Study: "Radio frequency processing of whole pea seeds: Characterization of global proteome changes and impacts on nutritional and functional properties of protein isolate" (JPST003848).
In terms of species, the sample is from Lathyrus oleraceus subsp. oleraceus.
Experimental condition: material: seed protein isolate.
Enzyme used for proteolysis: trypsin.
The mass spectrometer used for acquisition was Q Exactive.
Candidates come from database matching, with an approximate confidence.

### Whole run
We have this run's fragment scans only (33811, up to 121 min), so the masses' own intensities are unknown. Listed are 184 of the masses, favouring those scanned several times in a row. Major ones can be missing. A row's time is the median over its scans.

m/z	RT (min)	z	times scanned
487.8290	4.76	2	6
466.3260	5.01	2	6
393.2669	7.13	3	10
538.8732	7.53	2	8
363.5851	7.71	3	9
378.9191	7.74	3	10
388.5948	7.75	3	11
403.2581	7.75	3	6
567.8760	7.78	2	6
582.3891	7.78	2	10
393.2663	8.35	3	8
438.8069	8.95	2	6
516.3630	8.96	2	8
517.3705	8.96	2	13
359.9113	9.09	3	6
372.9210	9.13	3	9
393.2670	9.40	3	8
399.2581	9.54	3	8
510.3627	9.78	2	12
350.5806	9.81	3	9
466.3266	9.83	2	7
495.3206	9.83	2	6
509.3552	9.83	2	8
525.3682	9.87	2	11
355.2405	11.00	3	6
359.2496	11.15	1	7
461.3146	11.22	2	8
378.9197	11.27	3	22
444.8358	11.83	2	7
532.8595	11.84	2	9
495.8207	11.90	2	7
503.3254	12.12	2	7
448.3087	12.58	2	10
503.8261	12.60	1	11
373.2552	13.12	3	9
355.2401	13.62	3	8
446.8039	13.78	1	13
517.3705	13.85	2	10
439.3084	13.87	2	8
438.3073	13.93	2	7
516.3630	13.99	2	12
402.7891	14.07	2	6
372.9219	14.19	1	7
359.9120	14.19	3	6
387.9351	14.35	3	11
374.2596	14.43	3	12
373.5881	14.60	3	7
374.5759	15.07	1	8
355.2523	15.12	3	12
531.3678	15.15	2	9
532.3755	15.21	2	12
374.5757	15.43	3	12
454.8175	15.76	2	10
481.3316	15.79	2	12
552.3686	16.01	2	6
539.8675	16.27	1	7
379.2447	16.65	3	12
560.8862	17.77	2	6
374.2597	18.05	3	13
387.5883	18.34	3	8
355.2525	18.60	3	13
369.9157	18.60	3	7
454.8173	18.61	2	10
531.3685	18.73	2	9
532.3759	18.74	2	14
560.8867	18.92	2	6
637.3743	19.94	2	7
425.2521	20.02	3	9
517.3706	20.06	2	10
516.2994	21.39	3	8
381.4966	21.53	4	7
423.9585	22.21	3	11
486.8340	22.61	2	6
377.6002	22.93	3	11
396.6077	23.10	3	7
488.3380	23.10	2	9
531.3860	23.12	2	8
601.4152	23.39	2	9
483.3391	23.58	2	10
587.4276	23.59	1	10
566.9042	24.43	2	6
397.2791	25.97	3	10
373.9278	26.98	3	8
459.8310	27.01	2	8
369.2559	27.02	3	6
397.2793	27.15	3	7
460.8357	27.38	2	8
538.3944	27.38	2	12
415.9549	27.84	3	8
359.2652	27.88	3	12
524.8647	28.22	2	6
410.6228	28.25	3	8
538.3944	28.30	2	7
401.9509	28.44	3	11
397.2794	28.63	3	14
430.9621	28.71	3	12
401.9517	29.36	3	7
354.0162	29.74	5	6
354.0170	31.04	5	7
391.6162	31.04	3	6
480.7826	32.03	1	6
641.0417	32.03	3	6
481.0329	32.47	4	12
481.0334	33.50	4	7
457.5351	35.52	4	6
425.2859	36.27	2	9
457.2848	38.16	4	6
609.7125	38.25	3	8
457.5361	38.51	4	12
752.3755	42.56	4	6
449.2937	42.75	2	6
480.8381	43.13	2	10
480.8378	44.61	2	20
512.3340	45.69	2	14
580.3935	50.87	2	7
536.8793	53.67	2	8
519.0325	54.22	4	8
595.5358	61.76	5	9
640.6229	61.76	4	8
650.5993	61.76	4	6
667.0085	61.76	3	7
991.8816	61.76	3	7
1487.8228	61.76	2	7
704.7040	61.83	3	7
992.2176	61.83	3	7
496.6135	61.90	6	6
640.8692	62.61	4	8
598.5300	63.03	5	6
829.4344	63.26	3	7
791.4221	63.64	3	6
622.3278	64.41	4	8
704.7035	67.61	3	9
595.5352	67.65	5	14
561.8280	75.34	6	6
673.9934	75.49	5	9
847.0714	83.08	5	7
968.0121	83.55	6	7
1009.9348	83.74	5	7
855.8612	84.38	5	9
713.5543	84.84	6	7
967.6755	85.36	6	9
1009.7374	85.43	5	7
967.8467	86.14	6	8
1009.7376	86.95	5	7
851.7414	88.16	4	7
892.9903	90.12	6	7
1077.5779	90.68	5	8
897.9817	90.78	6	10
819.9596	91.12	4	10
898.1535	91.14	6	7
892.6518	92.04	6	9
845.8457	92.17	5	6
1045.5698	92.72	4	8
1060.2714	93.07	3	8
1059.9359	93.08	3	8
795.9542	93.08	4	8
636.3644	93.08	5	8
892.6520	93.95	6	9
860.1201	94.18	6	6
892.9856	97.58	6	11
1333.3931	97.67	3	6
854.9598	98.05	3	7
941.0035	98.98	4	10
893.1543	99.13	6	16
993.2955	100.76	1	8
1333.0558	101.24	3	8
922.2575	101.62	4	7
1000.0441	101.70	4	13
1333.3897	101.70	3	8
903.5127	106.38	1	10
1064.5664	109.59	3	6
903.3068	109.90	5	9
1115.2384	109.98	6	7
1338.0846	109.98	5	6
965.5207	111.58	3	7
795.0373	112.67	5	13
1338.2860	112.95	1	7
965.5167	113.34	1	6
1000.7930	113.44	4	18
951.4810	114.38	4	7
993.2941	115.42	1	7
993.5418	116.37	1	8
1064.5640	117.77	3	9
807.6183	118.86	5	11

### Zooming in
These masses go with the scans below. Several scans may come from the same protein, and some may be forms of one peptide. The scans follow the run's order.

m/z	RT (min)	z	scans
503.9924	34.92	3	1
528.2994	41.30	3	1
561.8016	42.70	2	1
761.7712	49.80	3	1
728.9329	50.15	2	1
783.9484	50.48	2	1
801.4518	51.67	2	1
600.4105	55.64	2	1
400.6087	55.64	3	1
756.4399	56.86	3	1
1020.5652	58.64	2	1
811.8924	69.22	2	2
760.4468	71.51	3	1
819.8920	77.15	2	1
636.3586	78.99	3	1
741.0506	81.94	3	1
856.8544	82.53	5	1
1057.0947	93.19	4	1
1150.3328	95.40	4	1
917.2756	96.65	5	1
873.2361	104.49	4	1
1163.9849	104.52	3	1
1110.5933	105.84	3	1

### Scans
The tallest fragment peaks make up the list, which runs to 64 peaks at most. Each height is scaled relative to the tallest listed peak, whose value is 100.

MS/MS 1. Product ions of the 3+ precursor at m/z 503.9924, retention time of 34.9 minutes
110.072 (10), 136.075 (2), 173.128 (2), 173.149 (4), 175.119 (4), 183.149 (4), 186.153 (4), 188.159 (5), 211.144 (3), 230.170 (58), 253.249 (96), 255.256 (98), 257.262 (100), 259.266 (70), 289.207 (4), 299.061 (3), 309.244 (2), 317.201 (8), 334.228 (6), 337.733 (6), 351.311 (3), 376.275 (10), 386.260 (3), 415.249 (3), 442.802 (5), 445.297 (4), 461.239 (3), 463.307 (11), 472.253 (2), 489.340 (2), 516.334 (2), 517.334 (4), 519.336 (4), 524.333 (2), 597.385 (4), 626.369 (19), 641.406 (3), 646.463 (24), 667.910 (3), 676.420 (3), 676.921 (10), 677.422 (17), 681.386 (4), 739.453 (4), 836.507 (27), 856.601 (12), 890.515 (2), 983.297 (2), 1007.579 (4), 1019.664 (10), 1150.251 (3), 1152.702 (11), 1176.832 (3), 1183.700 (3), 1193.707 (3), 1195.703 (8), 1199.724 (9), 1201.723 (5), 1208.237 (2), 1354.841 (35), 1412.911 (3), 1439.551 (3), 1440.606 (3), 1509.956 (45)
Candidate sequences: {"(+229.16)-SK(+229.16)PLYSK(+229.16)": "99%"}
Fragment annotation: immonium Y at 136.075 | tag ion at 230.170 | a1 at 289.207 | b1 at 317.201 | b2++ at 337.733 | y1 at 376.275 | b3++ at 386.260 | b4++ at 442.802 | y2-H2O at 445.297 | y2 at 463.307 | b5++ at 524.333 | y6++ at 597.385 | y3 at 626.369 | a2 at 646.463 | y4 at 739.453 | y5 at 836.507 | p at 1509.956

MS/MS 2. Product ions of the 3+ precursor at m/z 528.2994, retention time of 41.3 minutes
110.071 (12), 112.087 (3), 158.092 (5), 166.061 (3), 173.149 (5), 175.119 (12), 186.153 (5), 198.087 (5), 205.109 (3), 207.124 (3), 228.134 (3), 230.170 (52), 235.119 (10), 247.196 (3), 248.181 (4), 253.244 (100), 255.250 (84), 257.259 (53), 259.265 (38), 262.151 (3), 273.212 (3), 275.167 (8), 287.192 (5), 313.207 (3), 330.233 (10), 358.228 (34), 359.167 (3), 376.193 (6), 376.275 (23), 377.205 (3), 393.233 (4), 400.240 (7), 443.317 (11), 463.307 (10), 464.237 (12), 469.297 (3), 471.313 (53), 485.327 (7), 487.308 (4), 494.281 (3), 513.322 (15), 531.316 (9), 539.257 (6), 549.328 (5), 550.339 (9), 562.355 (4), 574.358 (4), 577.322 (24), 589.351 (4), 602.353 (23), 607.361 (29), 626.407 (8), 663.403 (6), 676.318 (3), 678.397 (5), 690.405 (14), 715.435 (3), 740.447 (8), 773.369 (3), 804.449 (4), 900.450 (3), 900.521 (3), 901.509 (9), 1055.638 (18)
Candidate sequences: {"(+229.16)-M(+15.99)SILNTAGSSK(+229.16)": "99%"}
Fragment annotation: tag ion at 230.170 | y1 at 376.275 | b1 at 377.205 | b2-CH4SO at 400.240 | y2 at 463.307 | b2 at 464.237 | b3-CH4SO at 513.322 | a3 at 549.328 | y3 at 550.339 | b3 at 577.322 | y4-H2O at 589.351 | y4 at 607.361 | b4-CH4SO at 626.407 | y5 at 678.397 | b4 at 690.405 | b5-CH4SO at 740.447 | b5 at 804.449

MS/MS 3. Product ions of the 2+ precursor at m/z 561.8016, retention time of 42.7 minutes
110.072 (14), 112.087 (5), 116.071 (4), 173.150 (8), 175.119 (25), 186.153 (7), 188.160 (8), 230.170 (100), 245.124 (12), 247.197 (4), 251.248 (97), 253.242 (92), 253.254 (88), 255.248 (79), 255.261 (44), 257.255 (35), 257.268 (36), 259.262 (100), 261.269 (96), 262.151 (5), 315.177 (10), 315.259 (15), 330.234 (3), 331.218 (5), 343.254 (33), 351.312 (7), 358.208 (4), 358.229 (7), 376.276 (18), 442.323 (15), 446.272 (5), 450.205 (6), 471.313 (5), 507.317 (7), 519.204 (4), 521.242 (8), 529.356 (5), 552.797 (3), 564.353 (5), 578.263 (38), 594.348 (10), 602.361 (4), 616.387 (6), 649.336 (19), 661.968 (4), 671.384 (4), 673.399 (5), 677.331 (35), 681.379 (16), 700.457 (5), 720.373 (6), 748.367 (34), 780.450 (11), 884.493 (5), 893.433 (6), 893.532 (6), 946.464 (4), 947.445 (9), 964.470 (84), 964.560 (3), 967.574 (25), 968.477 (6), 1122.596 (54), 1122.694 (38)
Candidate sequences: {"[+229.1629]-AC[+45.9877]AGVASLR": "85%", "[+229.1629]-AC[+45.9877]AGVALSR": "5%"}
Fragment annotation for the leading candidate: immonium R-NH3 at 112.087 | y1 at 175.119 | tag ion at 230.170 | y3-NH3 at 358.208 | y4 at 446.272 | b2 at 450.205 | b3 at 521.242 | p-H2O++ at 552.797 | b4 at 578.263 | y6 at 602.361 | a5 at 649.336 | y7 at 673.399 | b5 at 677.331 | a6 at 720.373 | b6 at 748.367 | p at 1122.596

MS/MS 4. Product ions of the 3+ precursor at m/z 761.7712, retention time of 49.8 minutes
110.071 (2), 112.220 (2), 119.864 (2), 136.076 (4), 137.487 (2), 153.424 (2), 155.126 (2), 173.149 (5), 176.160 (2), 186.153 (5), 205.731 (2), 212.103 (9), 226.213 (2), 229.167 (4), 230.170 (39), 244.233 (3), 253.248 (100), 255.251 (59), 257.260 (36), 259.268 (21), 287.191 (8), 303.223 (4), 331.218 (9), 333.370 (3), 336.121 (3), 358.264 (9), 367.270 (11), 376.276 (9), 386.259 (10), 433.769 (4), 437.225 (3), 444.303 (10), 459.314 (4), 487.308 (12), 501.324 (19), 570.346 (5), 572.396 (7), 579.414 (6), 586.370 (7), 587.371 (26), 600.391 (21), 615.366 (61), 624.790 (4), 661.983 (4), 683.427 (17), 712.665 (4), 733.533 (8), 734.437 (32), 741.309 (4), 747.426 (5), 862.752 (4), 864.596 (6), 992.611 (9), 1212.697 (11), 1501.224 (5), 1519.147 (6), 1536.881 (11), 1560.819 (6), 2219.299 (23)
Candidate sequences: {"(+229.16)-GVTLM(+15.99)PNIGYGSDK(+229.16)K(+229.16)": "99%"}
Fragment annotation: immonium Y at 136.076 | tag ion at 230.170 | b1 at 287.191 | a2 at 358.264 | y2++ at 367.270 | y1 at 376.276 | b2 at 386.259 | a3 at 459.314 | b3 at 487.308 | a4 at 572.396 | b4 at 600.391 | b5-CH4SO at 683.427 | y2 at 733.533 | b5 at 747.426 | y5 at 992.611 | y7 at 1212.697 | y10 at 1536.881

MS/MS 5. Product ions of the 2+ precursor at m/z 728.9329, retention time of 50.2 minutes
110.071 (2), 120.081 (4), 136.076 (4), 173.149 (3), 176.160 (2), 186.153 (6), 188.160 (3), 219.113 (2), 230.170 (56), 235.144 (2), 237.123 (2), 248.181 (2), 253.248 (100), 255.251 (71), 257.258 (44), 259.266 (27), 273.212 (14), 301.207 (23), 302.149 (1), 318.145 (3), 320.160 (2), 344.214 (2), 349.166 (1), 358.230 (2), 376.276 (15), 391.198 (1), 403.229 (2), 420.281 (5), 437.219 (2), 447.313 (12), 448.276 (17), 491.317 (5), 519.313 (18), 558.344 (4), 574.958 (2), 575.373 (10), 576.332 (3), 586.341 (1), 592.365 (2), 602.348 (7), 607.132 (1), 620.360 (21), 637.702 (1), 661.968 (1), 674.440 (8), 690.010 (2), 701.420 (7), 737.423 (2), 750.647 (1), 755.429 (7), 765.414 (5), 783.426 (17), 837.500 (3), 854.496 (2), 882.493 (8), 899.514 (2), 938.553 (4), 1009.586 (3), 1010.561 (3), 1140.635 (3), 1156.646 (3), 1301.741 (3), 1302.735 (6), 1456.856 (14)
Candidate sequences: {"(+229.16)-AFATYVQAK(+229.16)": "99%"}
Fragment annotation: immonium F at 120.081 | immonium Y at 136.076 | tag ion at 230.170 | a1 at 273.212 | b1 at 301.207 | int(FAT-H2O) at 302.149 | int(FAT) at 320.160 | y1 at 376.276 | int(YVQ) at 391.198 | a2 at 420.281 | y2 at 447.313 | b2 at 448.276 | a3 at 491.317 | b3 at 519.313 | y3-NH3 at 558.344 | y3 at 575.373 | a4 at 592.365 | b4-H2O at 602.348 | b4 at 620.360 | y4 at 674.440 | a5 at 755.429 | b5-H2O at 765.414 | b5 at 783.426 | y5 at 837.500 | a6 at 854.496 | b6 at 882.493 | y6 at 938.553 | y7 at 1009.586 | y8 at 1156.646 | p at 1456.856

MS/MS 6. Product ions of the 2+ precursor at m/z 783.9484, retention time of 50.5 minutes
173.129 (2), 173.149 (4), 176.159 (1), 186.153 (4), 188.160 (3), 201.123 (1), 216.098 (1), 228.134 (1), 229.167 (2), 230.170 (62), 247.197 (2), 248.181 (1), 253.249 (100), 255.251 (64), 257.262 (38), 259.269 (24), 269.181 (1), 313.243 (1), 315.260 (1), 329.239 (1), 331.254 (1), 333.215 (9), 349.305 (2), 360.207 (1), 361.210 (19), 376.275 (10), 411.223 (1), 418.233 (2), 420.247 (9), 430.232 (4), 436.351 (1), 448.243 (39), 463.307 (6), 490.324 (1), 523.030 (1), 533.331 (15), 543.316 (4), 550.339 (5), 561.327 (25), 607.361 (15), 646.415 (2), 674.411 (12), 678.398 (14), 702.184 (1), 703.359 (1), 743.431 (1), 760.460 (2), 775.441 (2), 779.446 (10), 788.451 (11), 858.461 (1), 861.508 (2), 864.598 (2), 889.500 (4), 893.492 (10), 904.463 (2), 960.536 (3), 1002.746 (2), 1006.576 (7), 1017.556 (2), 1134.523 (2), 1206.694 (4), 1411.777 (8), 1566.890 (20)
Relative to scan 2, this peptide measures about 15.99 Da lighter. Recurring here: scan 2's y1, y2, y3, y4 and y5. Shifted by that mass: scan 2's b1 to 361.210, b2 to 448.243, b3 to 561.327, b4 to 674.411, b5 to 788.451.
Candidate sequences: {"(+229.16)-MSILNTAGSSK(+229.16)": "99%"}
Fragment annotation: int(AGS) at 216.098 | tag ion at 230.170 | a1 at 333.215 | b1 at 361.210 | y1 at 376.275 | a2 at 420.247 | b2-H2O at 430.232 | b2 at 448.243 | y2 at 463.307 | a3 at 533.331 | b3-H2O at 543.316 | y3 at 550.339 | b3 at 561.327 | y4 at 607.361 | a4 at 646.415 | b4 at 674.411 | y5 at 678.398 | a5 at 760.460 | p-NH3++ at 775.441 | y6 at 779.446 | b5 at 788.451 | a6 at 861.508 | b6 at 889.500 | y7 at 893.492 | b7 at 960.536 | y8 at 1006.576 | b8 at 1017.556 | y10 at 1206.694 | p at 1566.890

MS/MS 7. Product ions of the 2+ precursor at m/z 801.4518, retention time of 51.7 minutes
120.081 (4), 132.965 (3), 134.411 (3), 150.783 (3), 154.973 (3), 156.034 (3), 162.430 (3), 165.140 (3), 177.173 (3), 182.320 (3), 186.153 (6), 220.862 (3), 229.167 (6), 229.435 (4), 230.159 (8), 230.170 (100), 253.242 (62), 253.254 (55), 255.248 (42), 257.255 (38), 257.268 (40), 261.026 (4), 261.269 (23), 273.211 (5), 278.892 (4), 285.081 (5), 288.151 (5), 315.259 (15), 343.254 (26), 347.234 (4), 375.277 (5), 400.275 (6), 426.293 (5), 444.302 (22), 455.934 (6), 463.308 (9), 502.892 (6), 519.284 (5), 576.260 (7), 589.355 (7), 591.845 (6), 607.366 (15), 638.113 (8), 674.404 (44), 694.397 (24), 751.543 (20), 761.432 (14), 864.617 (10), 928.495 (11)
Candidate sequences: {"(+229.16)-ITYSFSPNSK(+229.16)": "99%"}
Fragment annotation: immonium F at 120.081 | tag ion at 230.170 | a1 at 315.259 | b1 at 343.254 | b2-H2O at 426.293 | b2 at 444.302 | y2 at 463.308 | b3-H2O at 589.355 | b3 at 607.366 | y4 at 674.404 | b4 at 694.397 | y5 at 761.432 | b6 at 928.495

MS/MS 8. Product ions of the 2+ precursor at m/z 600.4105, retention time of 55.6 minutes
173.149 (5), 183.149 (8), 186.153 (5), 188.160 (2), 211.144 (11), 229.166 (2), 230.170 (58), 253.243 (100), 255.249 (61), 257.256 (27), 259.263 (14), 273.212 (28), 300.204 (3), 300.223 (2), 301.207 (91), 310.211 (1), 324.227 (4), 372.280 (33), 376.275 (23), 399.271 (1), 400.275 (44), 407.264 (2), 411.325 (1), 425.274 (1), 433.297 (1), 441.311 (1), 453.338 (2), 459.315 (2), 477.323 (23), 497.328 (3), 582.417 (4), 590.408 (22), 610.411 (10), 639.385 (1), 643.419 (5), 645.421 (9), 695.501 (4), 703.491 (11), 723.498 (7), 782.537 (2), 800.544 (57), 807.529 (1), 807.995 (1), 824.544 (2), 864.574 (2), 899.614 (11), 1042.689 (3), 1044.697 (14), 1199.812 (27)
Candidate sequences: {"(+229.16)-AVPLLTK(+229.16)": "99%"}
Fragment annotation: int(PL-CO) at 183.149 | int(PL) at 211.144 | tag ion at 230.170 | a1 at 273.212 | b1 at 301.207 | int(VPL) at 310.211 | int(PLL) at 324.227 | a2 at 372.280 | y1 at 376.275 | b2 at 400.275 | int(PLLT) at 425.274 | y2-H2O at 459.315 | y2 at 477.323 | b3 at 497.328 | a4 at 582.417 | y3 at 590.408 | b4 at 610.411 | a5 at 695.501 | y4 at 703.491 | b5 at 723.498 | y5-H2O at 782.537 | y5 at 800.544 | b6 at 824.544 | y6 at 899.614 | p at 1199.812

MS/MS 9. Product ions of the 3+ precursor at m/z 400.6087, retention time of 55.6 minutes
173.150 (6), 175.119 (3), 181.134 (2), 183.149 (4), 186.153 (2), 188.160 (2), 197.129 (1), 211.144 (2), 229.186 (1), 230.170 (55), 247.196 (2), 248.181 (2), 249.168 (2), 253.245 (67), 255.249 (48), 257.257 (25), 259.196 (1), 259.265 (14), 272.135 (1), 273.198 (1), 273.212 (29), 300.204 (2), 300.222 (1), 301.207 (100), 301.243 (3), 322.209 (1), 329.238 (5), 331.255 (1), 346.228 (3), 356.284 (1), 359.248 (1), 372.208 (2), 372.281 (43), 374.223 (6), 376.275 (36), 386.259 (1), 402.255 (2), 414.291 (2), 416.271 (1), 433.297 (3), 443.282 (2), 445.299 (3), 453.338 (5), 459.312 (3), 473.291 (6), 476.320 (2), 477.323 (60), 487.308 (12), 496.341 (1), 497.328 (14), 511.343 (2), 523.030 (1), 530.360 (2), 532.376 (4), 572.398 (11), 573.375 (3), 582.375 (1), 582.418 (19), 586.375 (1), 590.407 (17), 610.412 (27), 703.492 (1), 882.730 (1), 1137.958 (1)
Same neutral mass as scan 8, at another charge and at about the same time. Recurring here: scan 8's b1, b3, b4, y1, y2, y3 and y4.
Candidate sequences: {"(+229.16)-AVPLLTK(+229.16)": "98%"}
Fragment annotation: int(PL-CO) at 183.149 | int(VP) at 197.129 | int(PL) at 211.144 | tag ion at 230.170 | a1 at 273.212 | b1 at 301.207 | y1-NH3 at 359.248 | a2 at 372.281 | y1 at 376.275 | y2-H2O at 459.312 | y2 at 477.323 | b3 at 497.328 | y3-H2O at 572.398 | y3-NH3 at 573.375 | a4 at 582.418 | y3 at 590.407 | b4 at 610.412 | y4 at 703.492

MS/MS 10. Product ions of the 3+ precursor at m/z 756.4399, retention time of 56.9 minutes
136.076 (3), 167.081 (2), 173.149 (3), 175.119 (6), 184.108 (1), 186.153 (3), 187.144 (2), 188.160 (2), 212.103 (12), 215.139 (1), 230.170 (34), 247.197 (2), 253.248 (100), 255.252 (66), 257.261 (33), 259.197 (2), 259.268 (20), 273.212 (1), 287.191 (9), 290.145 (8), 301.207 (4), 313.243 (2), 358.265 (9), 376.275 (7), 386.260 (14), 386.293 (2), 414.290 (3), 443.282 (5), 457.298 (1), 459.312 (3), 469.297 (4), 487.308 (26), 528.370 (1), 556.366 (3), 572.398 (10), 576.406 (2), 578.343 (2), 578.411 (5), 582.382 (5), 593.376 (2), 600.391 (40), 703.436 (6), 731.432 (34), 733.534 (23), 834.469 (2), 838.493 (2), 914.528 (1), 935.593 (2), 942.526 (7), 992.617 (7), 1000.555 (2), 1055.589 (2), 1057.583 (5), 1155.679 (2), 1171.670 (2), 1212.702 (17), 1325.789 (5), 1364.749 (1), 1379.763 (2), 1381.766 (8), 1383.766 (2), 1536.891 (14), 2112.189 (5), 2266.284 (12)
Compared with scan 4, the neutral mass is about 15.99 Da lighter. The peaks in common include scan 4's b2, b3, b4, y1, y2, y5, y7 and y10. Shifted by that mass: scan 4's b5 to 731.432.
Candidate sequences: {"(+229.16)-GVTLMPNIGYGSDK(+229.16)K(+229.16)": "99%"}
Fragment annotation: immonium Y at 136.076 | tag ion at 230.170 | a1 at 259.197 | b1 at 287.191 | a2 at 358.265 | y1 at 376.275 | b2 at 386.260 | a3 at 459.312 | b3-H2O at 469.297 | b3 at 487.308 | a4 at 572.398 | y6++ at 578.343 | b4-H2O at 582.382 | b4 at 600.391 | a5 at 703.436 | b5 at 731.432 | y2 at 733.534 | y11++ at 834.469 | a7 at 914.528 | y4 at 935.593 | b7 at 942.526 | y5 at 992.617 | y6 at 1155.679 | y7 at 1212.702 | y8 at 1325.789 | y10 at 1536.891

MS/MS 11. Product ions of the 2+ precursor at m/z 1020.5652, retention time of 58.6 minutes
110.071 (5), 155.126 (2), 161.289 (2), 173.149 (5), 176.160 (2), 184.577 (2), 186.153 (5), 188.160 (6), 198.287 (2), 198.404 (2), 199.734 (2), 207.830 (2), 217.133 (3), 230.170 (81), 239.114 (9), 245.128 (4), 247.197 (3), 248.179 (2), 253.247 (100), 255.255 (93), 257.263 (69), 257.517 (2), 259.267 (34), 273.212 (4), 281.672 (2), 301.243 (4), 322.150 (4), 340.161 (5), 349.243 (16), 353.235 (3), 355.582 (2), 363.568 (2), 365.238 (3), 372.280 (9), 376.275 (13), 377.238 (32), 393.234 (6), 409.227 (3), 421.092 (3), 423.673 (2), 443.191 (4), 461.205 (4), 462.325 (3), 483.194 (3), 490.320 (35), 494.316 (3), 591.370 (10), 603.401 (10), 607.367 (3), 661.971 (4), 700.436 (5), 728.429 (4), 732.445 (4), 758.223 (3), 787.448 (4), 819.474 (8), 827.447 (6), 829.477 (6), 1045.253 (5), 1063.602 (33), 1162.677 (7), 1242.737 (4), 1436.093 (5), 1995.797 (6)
Candidate sequences: no reliable match

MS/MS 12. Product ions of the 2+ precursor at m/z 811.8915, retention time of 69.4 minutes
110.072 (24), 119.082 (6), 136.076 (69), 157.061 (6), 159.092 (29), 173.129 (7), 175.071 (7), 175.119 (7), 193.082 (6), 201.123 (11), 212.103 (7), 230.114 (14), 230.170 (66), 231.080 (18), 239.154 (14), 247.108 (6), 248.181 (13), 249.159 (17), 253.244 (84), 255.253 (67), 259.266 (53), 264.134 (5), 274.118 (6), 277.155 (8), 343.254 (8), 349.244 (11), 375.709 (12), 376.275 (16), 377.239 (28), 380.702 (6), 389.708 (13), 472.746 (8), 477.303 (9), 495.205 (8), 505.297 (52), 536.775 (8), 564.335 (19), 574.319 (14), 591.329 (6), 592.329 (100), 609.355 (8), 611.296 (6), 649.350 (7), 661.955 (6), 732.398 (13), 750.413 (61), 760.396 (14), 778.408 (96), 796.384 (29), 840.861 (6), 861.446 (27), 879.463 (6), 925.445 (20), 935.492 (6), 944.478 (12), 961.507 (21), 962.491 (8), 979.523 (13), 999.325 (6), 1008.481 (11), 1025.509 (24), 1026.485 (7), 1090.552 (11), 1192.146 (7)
Candidate sequences: {"(+229.16)-FQSWM(+15.99)TQYLSS": "99%"}
Fragment annotation: immonium Y at 136.076 | immonium W at 159.092 | y2-H2O at 175.071 | y2 at 193.082 | tag ion at 230.170 | a1 at 349.244 | b1 at 377.239 | a2 at 477.303 | b2 at 505.297 | a3 at 564.335 | b3-H2O at 574.319 | b3 at 592.329 | a4 at 750.413 | b4-H2O at 760.396 | b4 at 778.408 | b5-CH4SO at 861.446 | b5 at 925.445 | b6-CH4SO at 962.491 | b6-H2O at 1008.481 | b6 at 1026.485 | b7-CH4SO at 1090.552

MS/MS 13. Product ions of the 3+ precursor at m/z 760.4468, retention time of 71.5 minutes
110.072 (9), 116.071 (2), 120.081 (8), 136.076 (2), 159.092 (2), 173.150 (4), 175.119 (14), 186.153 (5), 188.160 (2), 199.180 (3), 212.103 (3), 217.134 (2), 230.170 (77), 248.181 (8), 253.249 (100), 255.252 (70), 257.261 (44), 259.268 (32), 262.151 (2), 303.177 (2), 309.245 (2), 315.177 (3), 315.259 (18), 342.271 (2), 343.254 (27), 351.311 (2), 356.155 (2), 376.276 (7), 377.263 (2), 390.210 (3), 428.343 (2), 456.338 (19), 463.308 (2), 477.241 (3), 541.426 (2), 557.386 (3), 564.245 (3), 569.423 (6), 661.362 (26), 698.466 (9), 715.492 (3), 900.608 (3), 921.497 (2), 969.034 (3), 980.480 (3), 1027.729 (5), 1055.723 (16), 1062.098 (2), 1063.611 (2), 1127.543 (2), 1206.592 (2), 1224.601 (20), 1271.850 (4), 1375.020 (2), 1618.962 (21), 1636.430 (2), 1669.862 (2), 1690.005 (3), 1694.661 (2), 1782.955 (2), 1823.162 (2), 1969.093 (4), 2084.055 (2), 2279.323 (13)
Candidate sequences: {"(+229.16)-IIIEK(+229.16)PFGFDALSSQR": "99%"}
Fragment annotation: immonium F at 120.081 | y1 at 175.119 | tag ion at 230.170 | y2 at 303.177 | a1 at 315.259 | b1 at 343.254 | y3 at 390.210 | a2 at 428.343 | b2 at 456.338 | y4 at 477.241 | a3 at 541.426 | int(PFGFD) at 564.245 | b3 at 569.423 | y6 at 661.362 | b4 at 698.466 | y15++ at 969.034 | y9 at 980.480 | a5 at 1027.729 | b5 at 1055.723 | y10 at 1127.543 | y11-H2O at 1206.592 | y11 at 1224.601 | b10 at 1618.962 | b11 at 1690.005 | p at 2279.323

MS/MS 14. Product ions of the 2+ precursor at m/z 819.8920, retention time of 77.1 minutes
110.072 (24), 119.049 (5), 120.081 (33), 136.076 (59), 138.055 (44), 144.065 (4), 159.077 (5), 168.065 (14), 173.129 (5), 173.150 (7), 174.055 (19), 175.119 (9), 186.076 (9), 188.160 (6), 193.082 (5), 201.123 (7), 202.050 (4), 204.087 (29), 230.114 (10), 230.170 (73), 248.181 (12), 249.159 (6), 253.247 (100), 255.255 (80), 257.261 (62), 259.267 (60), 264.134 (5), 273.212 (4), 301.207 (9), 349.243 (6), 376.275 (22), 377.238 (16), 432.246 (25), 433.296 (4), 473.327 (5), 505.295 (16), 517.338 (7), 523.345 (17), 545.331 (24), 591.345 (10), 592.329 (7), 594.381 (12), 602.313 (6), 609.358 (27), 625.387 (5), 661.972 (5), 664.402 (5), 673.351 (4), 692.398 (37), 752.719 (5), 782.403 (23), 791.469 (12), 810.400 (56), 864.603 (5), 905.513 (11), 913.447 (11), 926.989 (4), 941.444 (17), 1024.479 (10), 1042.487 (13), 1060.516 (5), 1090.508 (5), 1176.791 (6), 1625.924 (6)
Relative to scan 12, this peptide measures about 16.00 Da heavier. The peaks in common include that scan's b1, b2, b3 and y2. Shifted by that mass: that scan's b5 to 941.444, b6 to 1042.487.
Candidate sequences: {"(+229.16)-FQSW(+31.99)MTQYLSS": "90%"}
Fragment annotation: immonium F at 120.081 | immonium Y at 136.076 | y2 at 193.082 | tag ion at 230.170 | a1 at 349.243 | b1 at 377.238 | b2 at 505.295 | b3 at 592.329 | a4 at 782.403 | b4 at 810.400 | a5 at 913.447 | b5 at 941.444 | b6-H2O at 1024.479 | b6 at 1042.487

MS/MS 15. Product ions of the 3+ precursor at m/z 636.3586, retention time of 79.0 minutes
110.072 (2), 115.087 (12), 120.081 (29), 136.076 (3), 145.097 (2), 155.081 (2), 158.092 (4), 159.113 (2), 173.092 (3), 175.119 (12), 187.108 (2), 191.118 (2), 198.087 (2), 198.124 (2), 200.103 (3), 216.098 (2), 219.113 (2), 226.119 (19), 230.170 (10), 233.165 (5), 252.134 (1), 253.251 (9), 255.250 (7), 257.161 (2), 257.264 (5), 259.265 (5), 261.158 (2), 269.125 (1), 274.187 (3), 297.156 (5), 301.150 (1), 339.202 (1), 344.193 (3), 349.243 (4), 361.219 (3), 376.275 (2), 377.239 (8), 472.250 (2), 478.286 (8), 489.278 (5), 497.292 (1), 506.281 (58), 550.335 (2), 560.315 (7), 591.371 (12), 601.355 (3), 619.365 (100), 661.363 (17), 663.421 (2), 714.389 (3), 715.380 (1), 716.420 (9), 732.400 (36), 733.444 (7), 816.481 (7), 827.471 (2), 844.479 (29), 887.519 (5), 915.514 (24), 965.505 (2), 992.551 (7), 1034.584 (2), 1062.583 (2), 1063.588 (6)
Candidate sequences: {"(+229.16)-FELPQAFIATAQSVR": "99%"}
Fragment annotation: immonium F at 120.081 | int(AT-CO) at 145.097 | int(AT-H2O) at 155.081 | y1-NH3 at 158.092 | int(SV-CO) at 159.113 | int(AT) at 173.092 | y1 at 175.119 | int(SV) at 187.108 | int(AF-CO) at 191.118 | int(QS-H2O) at 198.087 | int(PQ-CO) at 198.124 | int(QA) at 200.103 | int(QS) at 216.098 | int(AF) at 219.113 | int(PQ) at 226.119 | tag ion at 230.170 | int(FI-CO) at 233.165 | y2-NH3 at 257.161 | int(FI) at 261.158 | y2 at 274.187 | int(PQA) at 297.156 | int(TAQ) at 301.150 | int(LPQ) at 339.202 | y3-NH3 at 344.193 | a1 at 349.243 | y3 at 361.219 | b1 at 377.239 | y4-NH3 at 472.250 | a2 at 478.286 | y4 at 489.278 | b2 at 506.281 | y5 at 560.315 | a3 at 591.371 | b3-H2O at 601.355 | b3 at 619.365 | y6 at 661.363 | y7-H2O at 714.389 | y7-NH3 at 715.380 | b4 at 716.420 | y7 at 732.400 | a5 at 816.481 | y8-H2O at 827.471 | b5 at 844.479 | a6 at 887.519 | b6 at 915.514 | y9 at 992.551 | a7 at 1034.584 | b7 at 1062.583 | y10 at 1063.588

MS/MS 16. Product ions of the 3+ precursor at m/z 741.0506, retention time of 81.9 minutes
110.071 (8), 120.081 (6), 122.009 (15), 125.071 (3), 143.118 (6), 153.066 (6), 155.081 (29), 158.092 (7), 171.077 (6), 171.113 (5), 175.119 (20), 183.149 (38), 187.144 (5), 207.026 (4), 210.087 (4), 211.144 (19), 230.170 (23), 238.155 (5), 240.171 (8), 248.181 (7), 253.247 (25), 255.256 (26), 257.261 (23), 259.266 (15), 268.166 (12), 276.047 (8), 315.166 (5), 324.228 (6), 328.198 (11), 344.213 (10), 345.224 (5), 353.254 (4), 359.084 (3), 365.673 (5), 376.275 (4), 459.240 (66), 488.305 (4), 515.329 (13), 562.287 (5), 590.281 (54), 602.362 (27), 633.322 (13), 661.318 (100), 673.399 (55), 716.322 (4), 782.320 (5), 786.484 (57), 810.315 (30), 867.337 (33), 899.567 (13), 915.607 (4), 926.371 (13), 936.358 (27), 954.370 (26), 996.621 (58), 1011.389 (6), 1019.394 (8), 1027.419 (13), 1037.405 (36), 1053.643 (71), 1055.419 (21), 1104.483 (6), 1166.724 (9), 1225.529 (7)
Candidate sequences: {"[+229.1629]-NDMAC[+45.9877]GSTIGPILASGIGIR": "90%"}
Fragment annotation: int(IG-CO) at 143.118 | int(GP) at 155.081 | y1-NH3 at 158.092 | int(IG) at 171.113 | y1 at 175.119 | int(PI-CO) at 183.149 | int(C[+45.9877]G) at 207.026 | int(PI) at 211.144 | tag ion at 230.170 | int(IGP) at 268.166 | int(SGIG) at 315.166 | int(PIL) at 324.228 | y3-NH3 at 328.198 | b1 at 344.213 | y3 at 345.224 | b2 at 459.240 | y5 at 515.329 | a3 at 562.287 | b3 at 590.281 | y6 at 602.362 | a4 at 633.322 | b4 at 661.318 | y7 at 673.399 | a5 at 782.320 | y8 at 786.484 | b5 at 810.315 | b6 at 867.337 | y9 at 899.567 | a7 at 926.371 | b7-H2O at 936.358 | b7 at 954.370 | y10 at 996.621 | a8 at 1027.419 | b8-H2O at 1037.405 | y11 at 1053.643 | b8 at 1055.419 | y12 at 1166.724 | b10 at 1225.529

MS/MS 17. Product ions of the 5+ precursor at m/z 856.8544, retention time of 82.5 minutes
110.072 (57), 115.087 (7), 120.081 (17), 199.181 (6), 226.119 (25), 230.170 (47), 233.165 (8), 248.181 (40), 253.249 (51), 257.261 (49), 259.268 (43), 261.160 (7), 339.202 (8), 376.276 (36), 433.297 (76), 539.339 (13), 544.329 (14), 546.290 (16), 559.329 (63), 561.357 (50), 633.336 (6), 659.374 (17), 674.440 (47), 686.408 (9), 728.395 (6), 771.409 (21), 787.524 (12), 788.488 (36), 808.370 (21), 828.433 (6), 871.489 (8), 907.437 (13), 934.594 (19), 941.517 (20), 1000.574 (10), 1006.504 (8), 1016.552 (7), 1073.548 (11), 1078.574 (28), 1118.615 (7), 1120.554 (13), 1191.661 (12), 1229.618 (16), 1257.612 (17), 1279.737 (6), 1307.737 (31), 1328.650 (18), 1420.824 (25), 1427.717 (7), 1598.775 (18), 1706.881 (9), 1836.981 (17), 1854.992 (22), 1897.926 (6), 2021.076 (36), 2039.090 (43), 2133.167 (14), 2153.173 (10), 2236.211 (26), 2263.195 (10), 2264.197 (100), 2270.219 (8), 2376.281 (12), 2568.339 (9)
Candidate sequences: {"[+229.1629]-MANLC[+45.9877]VVGGHAVNGVAEIHSEIVK[+229.1629]DDVFNAFYK[+229.1629]": "90%"}
Fragment annotation: immonium H at 110.072 | immonium F at 120.081 | tag ion at 230.170 | y1 at 376.276 | y2 at 539.339 | b3 at 546.290 | b4 at 659.374 | y3 at 686.408 | b5 at 808.370 | y5 at 871.489 | b6 at 907.437 | b7 at 1006.504 | b9 at 1120.554 | a10 at 1229.618 | b10 at 1257.612 | b11 at 1328.650 | b12 at 1427.717 | b14 at 1598.775 | b17 at 1897.926 | y14 at 2133.167 | y15 at 2270.219

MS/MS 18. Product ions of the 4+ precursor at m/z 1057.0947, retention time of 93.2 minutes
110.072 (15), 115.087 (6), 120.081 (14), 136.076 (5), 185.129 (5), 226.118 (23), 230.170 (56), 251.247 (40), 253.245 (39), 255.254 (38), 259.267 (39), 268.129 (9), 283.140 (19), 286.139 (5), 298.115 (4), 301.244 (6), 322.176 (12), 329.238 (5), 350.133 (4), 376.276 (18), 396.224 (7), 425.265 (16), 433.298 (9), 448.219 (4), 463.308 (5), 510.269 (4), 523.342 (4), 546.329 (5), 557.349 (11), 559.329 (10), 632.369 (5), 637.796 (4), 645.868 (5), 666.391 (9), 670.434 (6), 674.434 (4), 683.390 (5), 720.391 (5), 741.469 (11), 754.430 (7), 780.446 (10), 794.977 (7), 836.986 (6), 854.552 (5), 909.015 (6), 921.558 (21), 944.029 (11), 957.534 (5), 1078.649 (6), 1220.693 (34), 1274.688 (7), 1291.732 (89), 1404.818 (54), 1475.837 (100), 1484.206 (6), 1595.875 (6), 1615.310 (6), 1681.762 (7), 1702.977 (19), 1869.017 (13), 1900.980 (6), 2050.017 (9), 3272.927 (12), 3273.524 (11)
Candidate sequences: unassigned

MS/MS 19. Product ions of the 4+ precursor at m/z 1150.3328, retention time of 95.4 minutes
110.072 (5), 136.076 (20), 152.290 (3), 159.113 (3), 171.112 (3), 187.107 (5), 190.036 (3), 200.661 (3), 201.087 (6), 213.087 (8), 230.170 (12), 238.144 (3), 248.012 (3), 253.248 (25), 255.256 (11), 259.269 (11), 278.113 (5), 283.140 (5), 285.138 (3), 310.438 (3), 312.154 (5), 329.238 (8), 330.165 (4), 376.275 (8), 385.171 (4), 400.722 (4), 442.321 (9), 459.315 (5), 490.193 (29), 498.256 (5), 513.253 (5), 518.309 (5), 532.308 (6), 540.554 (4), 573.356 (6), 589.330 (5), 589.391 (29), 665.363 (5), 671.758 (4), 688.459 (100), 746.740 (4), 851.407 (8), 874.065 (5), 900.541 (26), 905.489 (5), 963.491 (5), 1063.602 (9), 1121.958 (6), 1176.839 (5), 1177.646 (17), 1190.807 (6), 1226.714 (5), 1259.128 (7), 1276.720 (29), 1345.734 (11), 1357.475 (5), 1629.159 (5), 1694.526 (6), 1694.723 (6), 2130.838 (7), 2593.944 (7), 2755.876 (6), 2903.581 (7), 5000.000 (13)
Candidate sequences: {"(+229.16)-VIFVPDYNVSVAEMLIPASELSQHISTAGMEASGTSNM(+15.99)K(+229.16)": "20%", "(+229.16)-VIFVPDYNVSVAEMLIPASELSQHISTAGM(+15.99)EASGTSNMK(+229.16)": "20%", "(+229.16)-VIFVPDYNVSVAEM(+15.99)LIPASELSQHISTAGMEASGTSNMK(+229.16)": "20%", "none of these": "40%"}
Fragment annotation for the leading candidate: immonium H at 110.072 | immonium Y at 136.076 | int(VS-CO) at 159.113 | int(VA) at 171.112 | int(VS) at 187.107 | int(AE) at 201.087 | int(PD) at 213.087 | tag ion at 230.170 | int(YN) at 278.113 | int(VPD) at 312.154 | b1 at 329.238 | int(SEL) at 330.165 | y1 at 376.275 | int(PASE) at 385.171 | b2 at 442.321 | y2-CH4SO at 459.315 | int(PDYN) at 490.193 | int(PASEL) at 498.256 | y3-CH4SO at 573.356 | b3 at 589.391 | b4 at 688.459 | b6 at 900.541 | y7-CH4SO at 905.489 | b7 at 1063.602 | b8 at 1177.646 | b9 at 1276.720 | b10-H2O at 1345.734

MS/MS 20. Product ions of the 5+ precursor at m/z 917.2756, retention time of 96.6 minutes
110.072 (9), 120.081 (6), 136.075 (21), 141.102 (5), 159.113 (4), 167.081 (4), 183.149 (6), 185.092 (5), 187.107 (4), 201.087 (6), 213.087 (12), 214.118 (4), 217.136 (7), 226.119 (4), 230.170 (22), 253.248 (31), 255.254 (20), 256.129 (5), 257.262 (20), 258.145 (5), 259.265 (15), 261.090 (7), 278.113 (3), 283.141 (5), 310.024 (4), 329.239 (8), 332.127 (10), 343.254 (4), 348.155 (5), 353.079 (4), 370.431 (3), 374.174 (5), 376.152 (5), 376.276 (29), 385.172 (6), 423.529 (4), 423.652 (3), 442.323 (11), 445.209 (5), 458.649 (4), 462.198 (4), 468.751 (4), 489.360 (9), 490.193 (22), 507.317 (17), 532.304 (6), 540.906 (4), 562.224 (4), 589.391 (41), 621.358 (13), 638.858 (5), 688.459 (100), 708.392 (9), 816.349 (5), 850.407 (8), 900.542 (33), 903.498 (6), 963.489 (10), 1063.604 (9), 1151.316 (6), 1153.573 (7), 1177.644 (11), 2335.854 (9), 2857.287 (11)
Candidate sequences: {"(+229.16)-VIFVPDYNVSVAEMLIPASELSQHISTAGMEASGTSNMK(+229.16)": "90%"}
Fragment annotation: immonium H at 110.072 | immonium F at 120.081 | immonium Y at 136.075 | int(VS-CO) at 159.113 | int(PD-CO) at 185.092 | int(VS) at 187.107 | int(AE) at 201.087 | int(PD) at 213.087 | int(NV) at 214.118 | tag ion at 230.170 | int(PAS) at 256.129 | int(SVA) at 258.145 | int(EM) at 261.090 | int(YN) at 278.113 | b1 at 329.239 | int(AEM) at 332.127 | int(EML) at 374.174 | int(PDY) at 376.152 | y1 at 376.276 | int(PASE) at 385.172 | b2 at 442.323 | int(AEML) at 445.209 | int(PDYN) at 490.193 | y2 at 507.317 | b3 at 589.391 | y3 at 621.358 | b4 at 688.459 | y4 at 708.392 | b6 at 900.542 | b7 at 1063.604 | y9 at 1153.573 | b8 at 1177.644

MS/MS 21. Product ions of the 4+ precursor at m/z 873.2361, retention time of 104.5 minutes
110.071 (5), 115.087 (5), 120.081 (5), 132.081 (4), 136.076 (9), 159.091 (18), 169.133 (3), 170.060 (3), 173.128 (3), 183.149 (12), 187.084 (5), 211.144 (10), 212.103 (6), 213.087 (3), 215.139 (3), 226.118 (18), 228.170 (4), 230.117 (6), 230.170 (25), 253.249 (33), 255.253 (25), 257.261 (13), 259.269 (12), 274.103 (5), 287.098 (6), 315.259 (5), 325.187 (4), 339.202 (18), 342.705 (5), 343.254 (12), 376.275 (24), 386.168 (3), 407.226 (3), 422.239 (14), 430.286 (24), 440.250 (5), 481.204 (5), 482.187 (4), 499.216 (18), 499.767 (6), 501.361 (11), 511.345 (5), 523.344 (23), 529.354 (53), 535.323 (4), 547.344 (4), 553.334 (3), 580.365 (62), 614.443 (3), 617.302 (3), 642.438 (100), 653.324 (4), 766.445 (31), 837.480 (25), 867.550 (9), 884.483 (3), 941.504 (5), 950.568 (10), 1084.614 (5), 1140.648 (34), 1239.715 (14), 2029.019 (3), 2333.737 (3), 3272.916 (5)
Candidate sequences: {"(+229.16)-ISVLPQTGDVPLQTLYSLNGDVIAWGFK(+229.16)": "90%"}
Fragment annotation: immonium F at 120.081 | immonium Y at 136.076 | immonium W at 159.091 | int(LP-CO) at 183.149 | int(LP) at 211.144 | int(TL) at 215.139 | int(PQ) at 226.118 | tag ion at 230.170 | int(TGD) at 274.103 | int(NGD) at 287.098 | a1 at 315.259 | int(LPQ) at 339.202 | b1 at 343.254 | y1 at 376.275 | int(NGDV) at 386.168 | b2 at 430.286 | int(LPQT) at 440.250 | int(PQTGD) at 499.216 | a3 at 501.361 | b3-H2O at 511.345 | y2 at 523.344 | b3 at 529.354 | int(PLQTL) at 553.334 | y3 at 580.365 | a4 at 614.443 | b4 at 642.438 | y4 at 766.445 | y5 at 837.480 | b6 at 867.550 | y6 at 950.568 | b9 at 1140.648 | b10 at 1239.715

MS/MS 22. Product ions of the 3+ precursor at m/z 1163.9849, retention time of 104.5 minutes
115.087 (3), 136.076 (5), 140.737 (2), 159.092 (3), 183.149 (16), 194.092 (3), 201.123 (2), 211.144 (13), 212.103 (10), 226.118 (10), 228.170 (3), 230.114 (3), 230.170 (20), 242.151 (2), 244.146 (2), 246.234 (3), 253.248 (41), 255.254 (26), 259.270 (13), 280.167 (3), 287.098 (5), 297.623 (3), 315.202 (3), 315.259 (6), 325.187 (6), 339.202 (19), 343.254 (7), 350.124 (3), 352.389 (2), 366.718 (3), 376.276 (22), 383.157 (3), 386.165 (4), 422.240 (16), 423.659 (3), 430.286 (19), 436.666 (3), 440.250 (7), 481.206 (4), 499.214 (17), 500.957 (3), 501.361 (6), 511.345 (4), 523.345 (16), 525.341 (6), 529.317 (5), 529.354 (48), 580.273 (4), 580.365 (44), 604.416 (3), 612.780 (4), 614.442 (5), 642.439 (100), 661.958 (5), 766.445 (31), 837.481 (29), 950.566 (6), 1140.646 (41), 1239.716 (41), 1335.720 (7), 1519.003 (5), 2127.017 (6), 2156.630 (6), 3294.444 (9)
Same neutral mass as scan 21, at another charge and at about the same time. Recurring here: scan 21's b9, b10, y1, y2, y3, y4, y5 and y6.
Candidate sequences: {"(+229.16)-ISVLPQTGDVPLQTLYSLNGDVIAWGFK(+229.16)": "90%"}
Fragment annotation: immonium Y at 136.076 | immonium W at 159.092 | int(LP-CO) at 183.149 | int(SL) at 201.123 | int(LP) at 211.144 | int(QT-H2O) at 212.103 | int(PQ) at 226.118 | int(QT) at 230.114 | tag ion at 230.170 | int(LQ) at 242.151 | int(NGD) at 287.098 | a1 at 315.259 | int(LPQ) at 339.202 | b1 at 343.254 | y1 at 376.276 | int(NGDV) at 386.165 | b2 at 430.286 | int(LPQT) at 440.250 | int(PQTGD) at 499.214 | a3 at 501.361 | b3-H2O at 511.345 | y2 at 523.345 | b3 at 529.354 | y3 at 580.365 | a4 at 614.442 | b4 at 642.439 | y4 at 766.445 | y5 at 837.481 | y6 at 950.566 | b9 at 1140.646 | b10 at 1239.716 | y10 at 1335.720

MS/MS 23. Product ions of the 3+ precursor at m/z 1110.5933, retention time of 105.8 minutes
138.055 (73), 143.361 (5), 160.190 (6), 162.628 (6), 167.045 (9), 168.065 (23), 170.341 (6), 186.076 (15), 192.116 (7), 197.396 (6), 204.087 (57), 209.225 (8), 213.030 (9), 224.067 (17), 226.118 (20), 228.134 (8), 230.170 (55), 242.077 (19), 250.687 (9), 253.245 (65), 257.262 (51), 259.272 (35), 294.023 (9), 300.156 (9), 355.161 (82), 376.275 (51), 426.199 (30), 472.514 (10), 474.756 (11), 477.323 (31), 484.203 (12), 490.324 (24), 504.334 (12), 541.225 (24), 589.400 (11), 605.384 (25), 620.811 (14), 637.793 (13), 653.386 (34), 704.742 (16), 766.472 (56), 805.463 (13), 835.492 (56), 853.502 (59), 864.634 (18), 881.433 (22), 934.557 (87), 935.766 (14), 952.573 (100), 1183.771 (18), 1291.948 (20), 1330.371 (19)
Candidate sequences: {"[+229.1629]-IFYLSVPQEALLDVSSC[+45.9877]LASNAQTQK[+229.1629]": "90%"}
Fragment annotation: tag ion at 230.170 | int(PQE) at 355.161 | y1 at 376.275 | int(PQEA) at 426.199 | b2 at 490.324 | y2 at 504.334 | y3 at 605.384 | b3 at 653.386 | b4 at 766.472 | b5-H2O at 835.492 | b5 at 853.502 | b6-H2O at 934.557 | b6 at 952.573

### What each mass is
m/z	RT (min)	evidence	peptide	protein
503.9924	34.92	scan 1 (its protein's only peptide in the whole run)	(+229.16)-SK(+229.16)PLYSK(+229.16)	Cupin type-2 domain-containing protein (A0A9D4XF53) (rests on one peptide)
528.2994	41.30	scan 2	(+229.16)-M(+15.99)SILNTAGSSK(+229.16)	Alpha-1,4 glucan phosphorylase (A0A9D5BFS4)
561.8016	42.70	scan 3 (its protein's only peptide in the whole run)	[+229.1629]-AC[+45.9877]AGVASLR	DYW domain-containing protein (A0A9D4W2A8) (rests on one peptide)
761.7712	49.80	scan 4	(+229.16)-GVTLM(+15.99)PNIGYGSDK(+229.16)K(+229.16)	60S ribosomal protein L32-1 (A0A9D4XZ51)
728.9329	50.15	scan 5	(+229.16)-AFATYVQAK(+229.16)	Alpha-1,4 glucan phosphorylase (A0A9D5BFS4)
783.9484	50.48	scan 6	(+229.16)-MSILNTAGSSK(+229.16)	Alpha-1,4 glucan phosphorylase (A0A9D5BFS4)
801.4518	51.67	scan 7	(+229.16)-ITYSFSPNSK(+229.16)	Aspartyl aminopeptidase (A0A9D4WUR9)
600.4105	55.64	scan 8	(+229.16)-AVPLLTK(+229.16)	60S ribosomal protein L32-1 (A0A9D4XZ51)
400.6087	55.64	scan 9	(+229.16)-AVPLLTK(+229.16)	60S ribosomal protein L32-1 (A0A9D4XZ51)
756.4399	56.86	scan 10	(+229.16)-GVTLMPNIGYGSDK(+229.16)K(+229.16)	60S ribosomal protein L32-1 (A0A9D4XZ51)
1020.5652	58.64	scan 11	unlabelled	-
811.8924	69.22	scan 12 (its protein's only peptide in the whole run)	(+229.16)-FQSWM(+15.99)TQYLSS	Dienelactone hydrolase domain-containing protein (A0A9D4VWR4) (rests on one peptide)
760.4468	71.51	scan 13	(+229.16)-IIIEK(+229.16)PFGFDALSSQR	Glucose-6-phosphate 1-dehydrogenase (A0A9D5AZA6)
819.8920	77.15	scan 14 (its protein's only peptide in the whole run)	(+229.16)-FQSW(+31.99)MTQYLSS	Dienelactone hydrolase domain-containing protein (A0A9D4VWR4) (rests on one peptide)
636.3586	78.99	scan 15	(+229.16)-FELPQAFIATAQSVR	Alpha-1,4 glucan phosphorylase (A0A9D5BFS4)
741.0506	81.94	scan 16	[+229.1629]-NDMAC[+45.9877]GSTIGPILASGIGIR	Aspartyl aminopeptidase (A0A9D4WUR9)
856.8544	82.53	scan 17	[+229.1629]-MANLC[+45.9877]VVGGHAVNGVAEIHSEIVK[+229.1629]DDVFNAFYK[+229.1629]	Alpha-1,4 glucan phosphorylase (A0A9D5BFS4)
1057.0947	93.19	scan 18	unlabelled	-
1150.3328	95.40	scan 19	(+229.16)-VIFVPDYNVSVAEMLIPASELSQHISTAGMEASGTSNM(+15.99)K(+229.16) (only a guess)	Alpha-1,4 glucan phosphorylase (A0A9D5BFS4), if the peptide is right
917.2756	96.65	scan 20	(+229.16)-VIFVPDYNVSVAEMLIPASELSQHISTAGMEASGTSNMK(+229.16)	Alpha-1,4 glucan phosphorylase (A0A9D5BFS4)
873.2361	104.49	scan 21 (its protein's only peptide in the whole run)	(+229.16)-ISVLPQTGDVPLQTLYSLNGDVIAWGFK(+229.16)	DUF642 domain-containing protein (A0A9D4WXS4) (rests on one peptide)
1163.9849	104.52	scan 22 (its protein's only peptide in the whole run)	(+229.16)-ISVLPQTGDVPLQTLYSLNGDVIAWGFK(+229.16)	DUF642 domain-containing protein (A0A9D4WXS4) (rests on one peptide)
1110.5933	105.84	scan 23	[+229.1629]-IFYLSVPQEALLDVSSC[+45.9877]LASNAQTQK[+229.1629]	Glucose-6-phosphate 1-dehydrogenase (A0A9D5AZA6)

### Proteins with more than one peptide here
- Scans 2, 5, 6, 15, 17 and 20: 5 peptides of Alpha-1,4 glucan phosphorylase (KIW84_011729, A0A9D5BFS4). These scans cover residues 116-130, 597-629, 770-778, 803-841 and 962-972 of its 995 residues. Scan 19 may belong here too.
- Scans 4, 8, 9 and 10: 2 peptides of 60S ribosomal protein L32-1 (KIW84_034707, A0A9D4XZ51). These scans cover residues 138-144 and 185-199 of its 269 residues.
- Scans 7 and 16: 2 peptides of Aspartyl aminopeptidase (KIW84_054054, A0A9D4WUR9). These scans cover residues 333-342 and 420-439 of its 487 residues.
- Scans 13 and 23: 2 peptides of Glucose-6-phosphate 1-dehydrogenase (KIW84_030686, A0A9D5AZA6). These scans cover residues 237-262 and 267-282 of its 600 residues.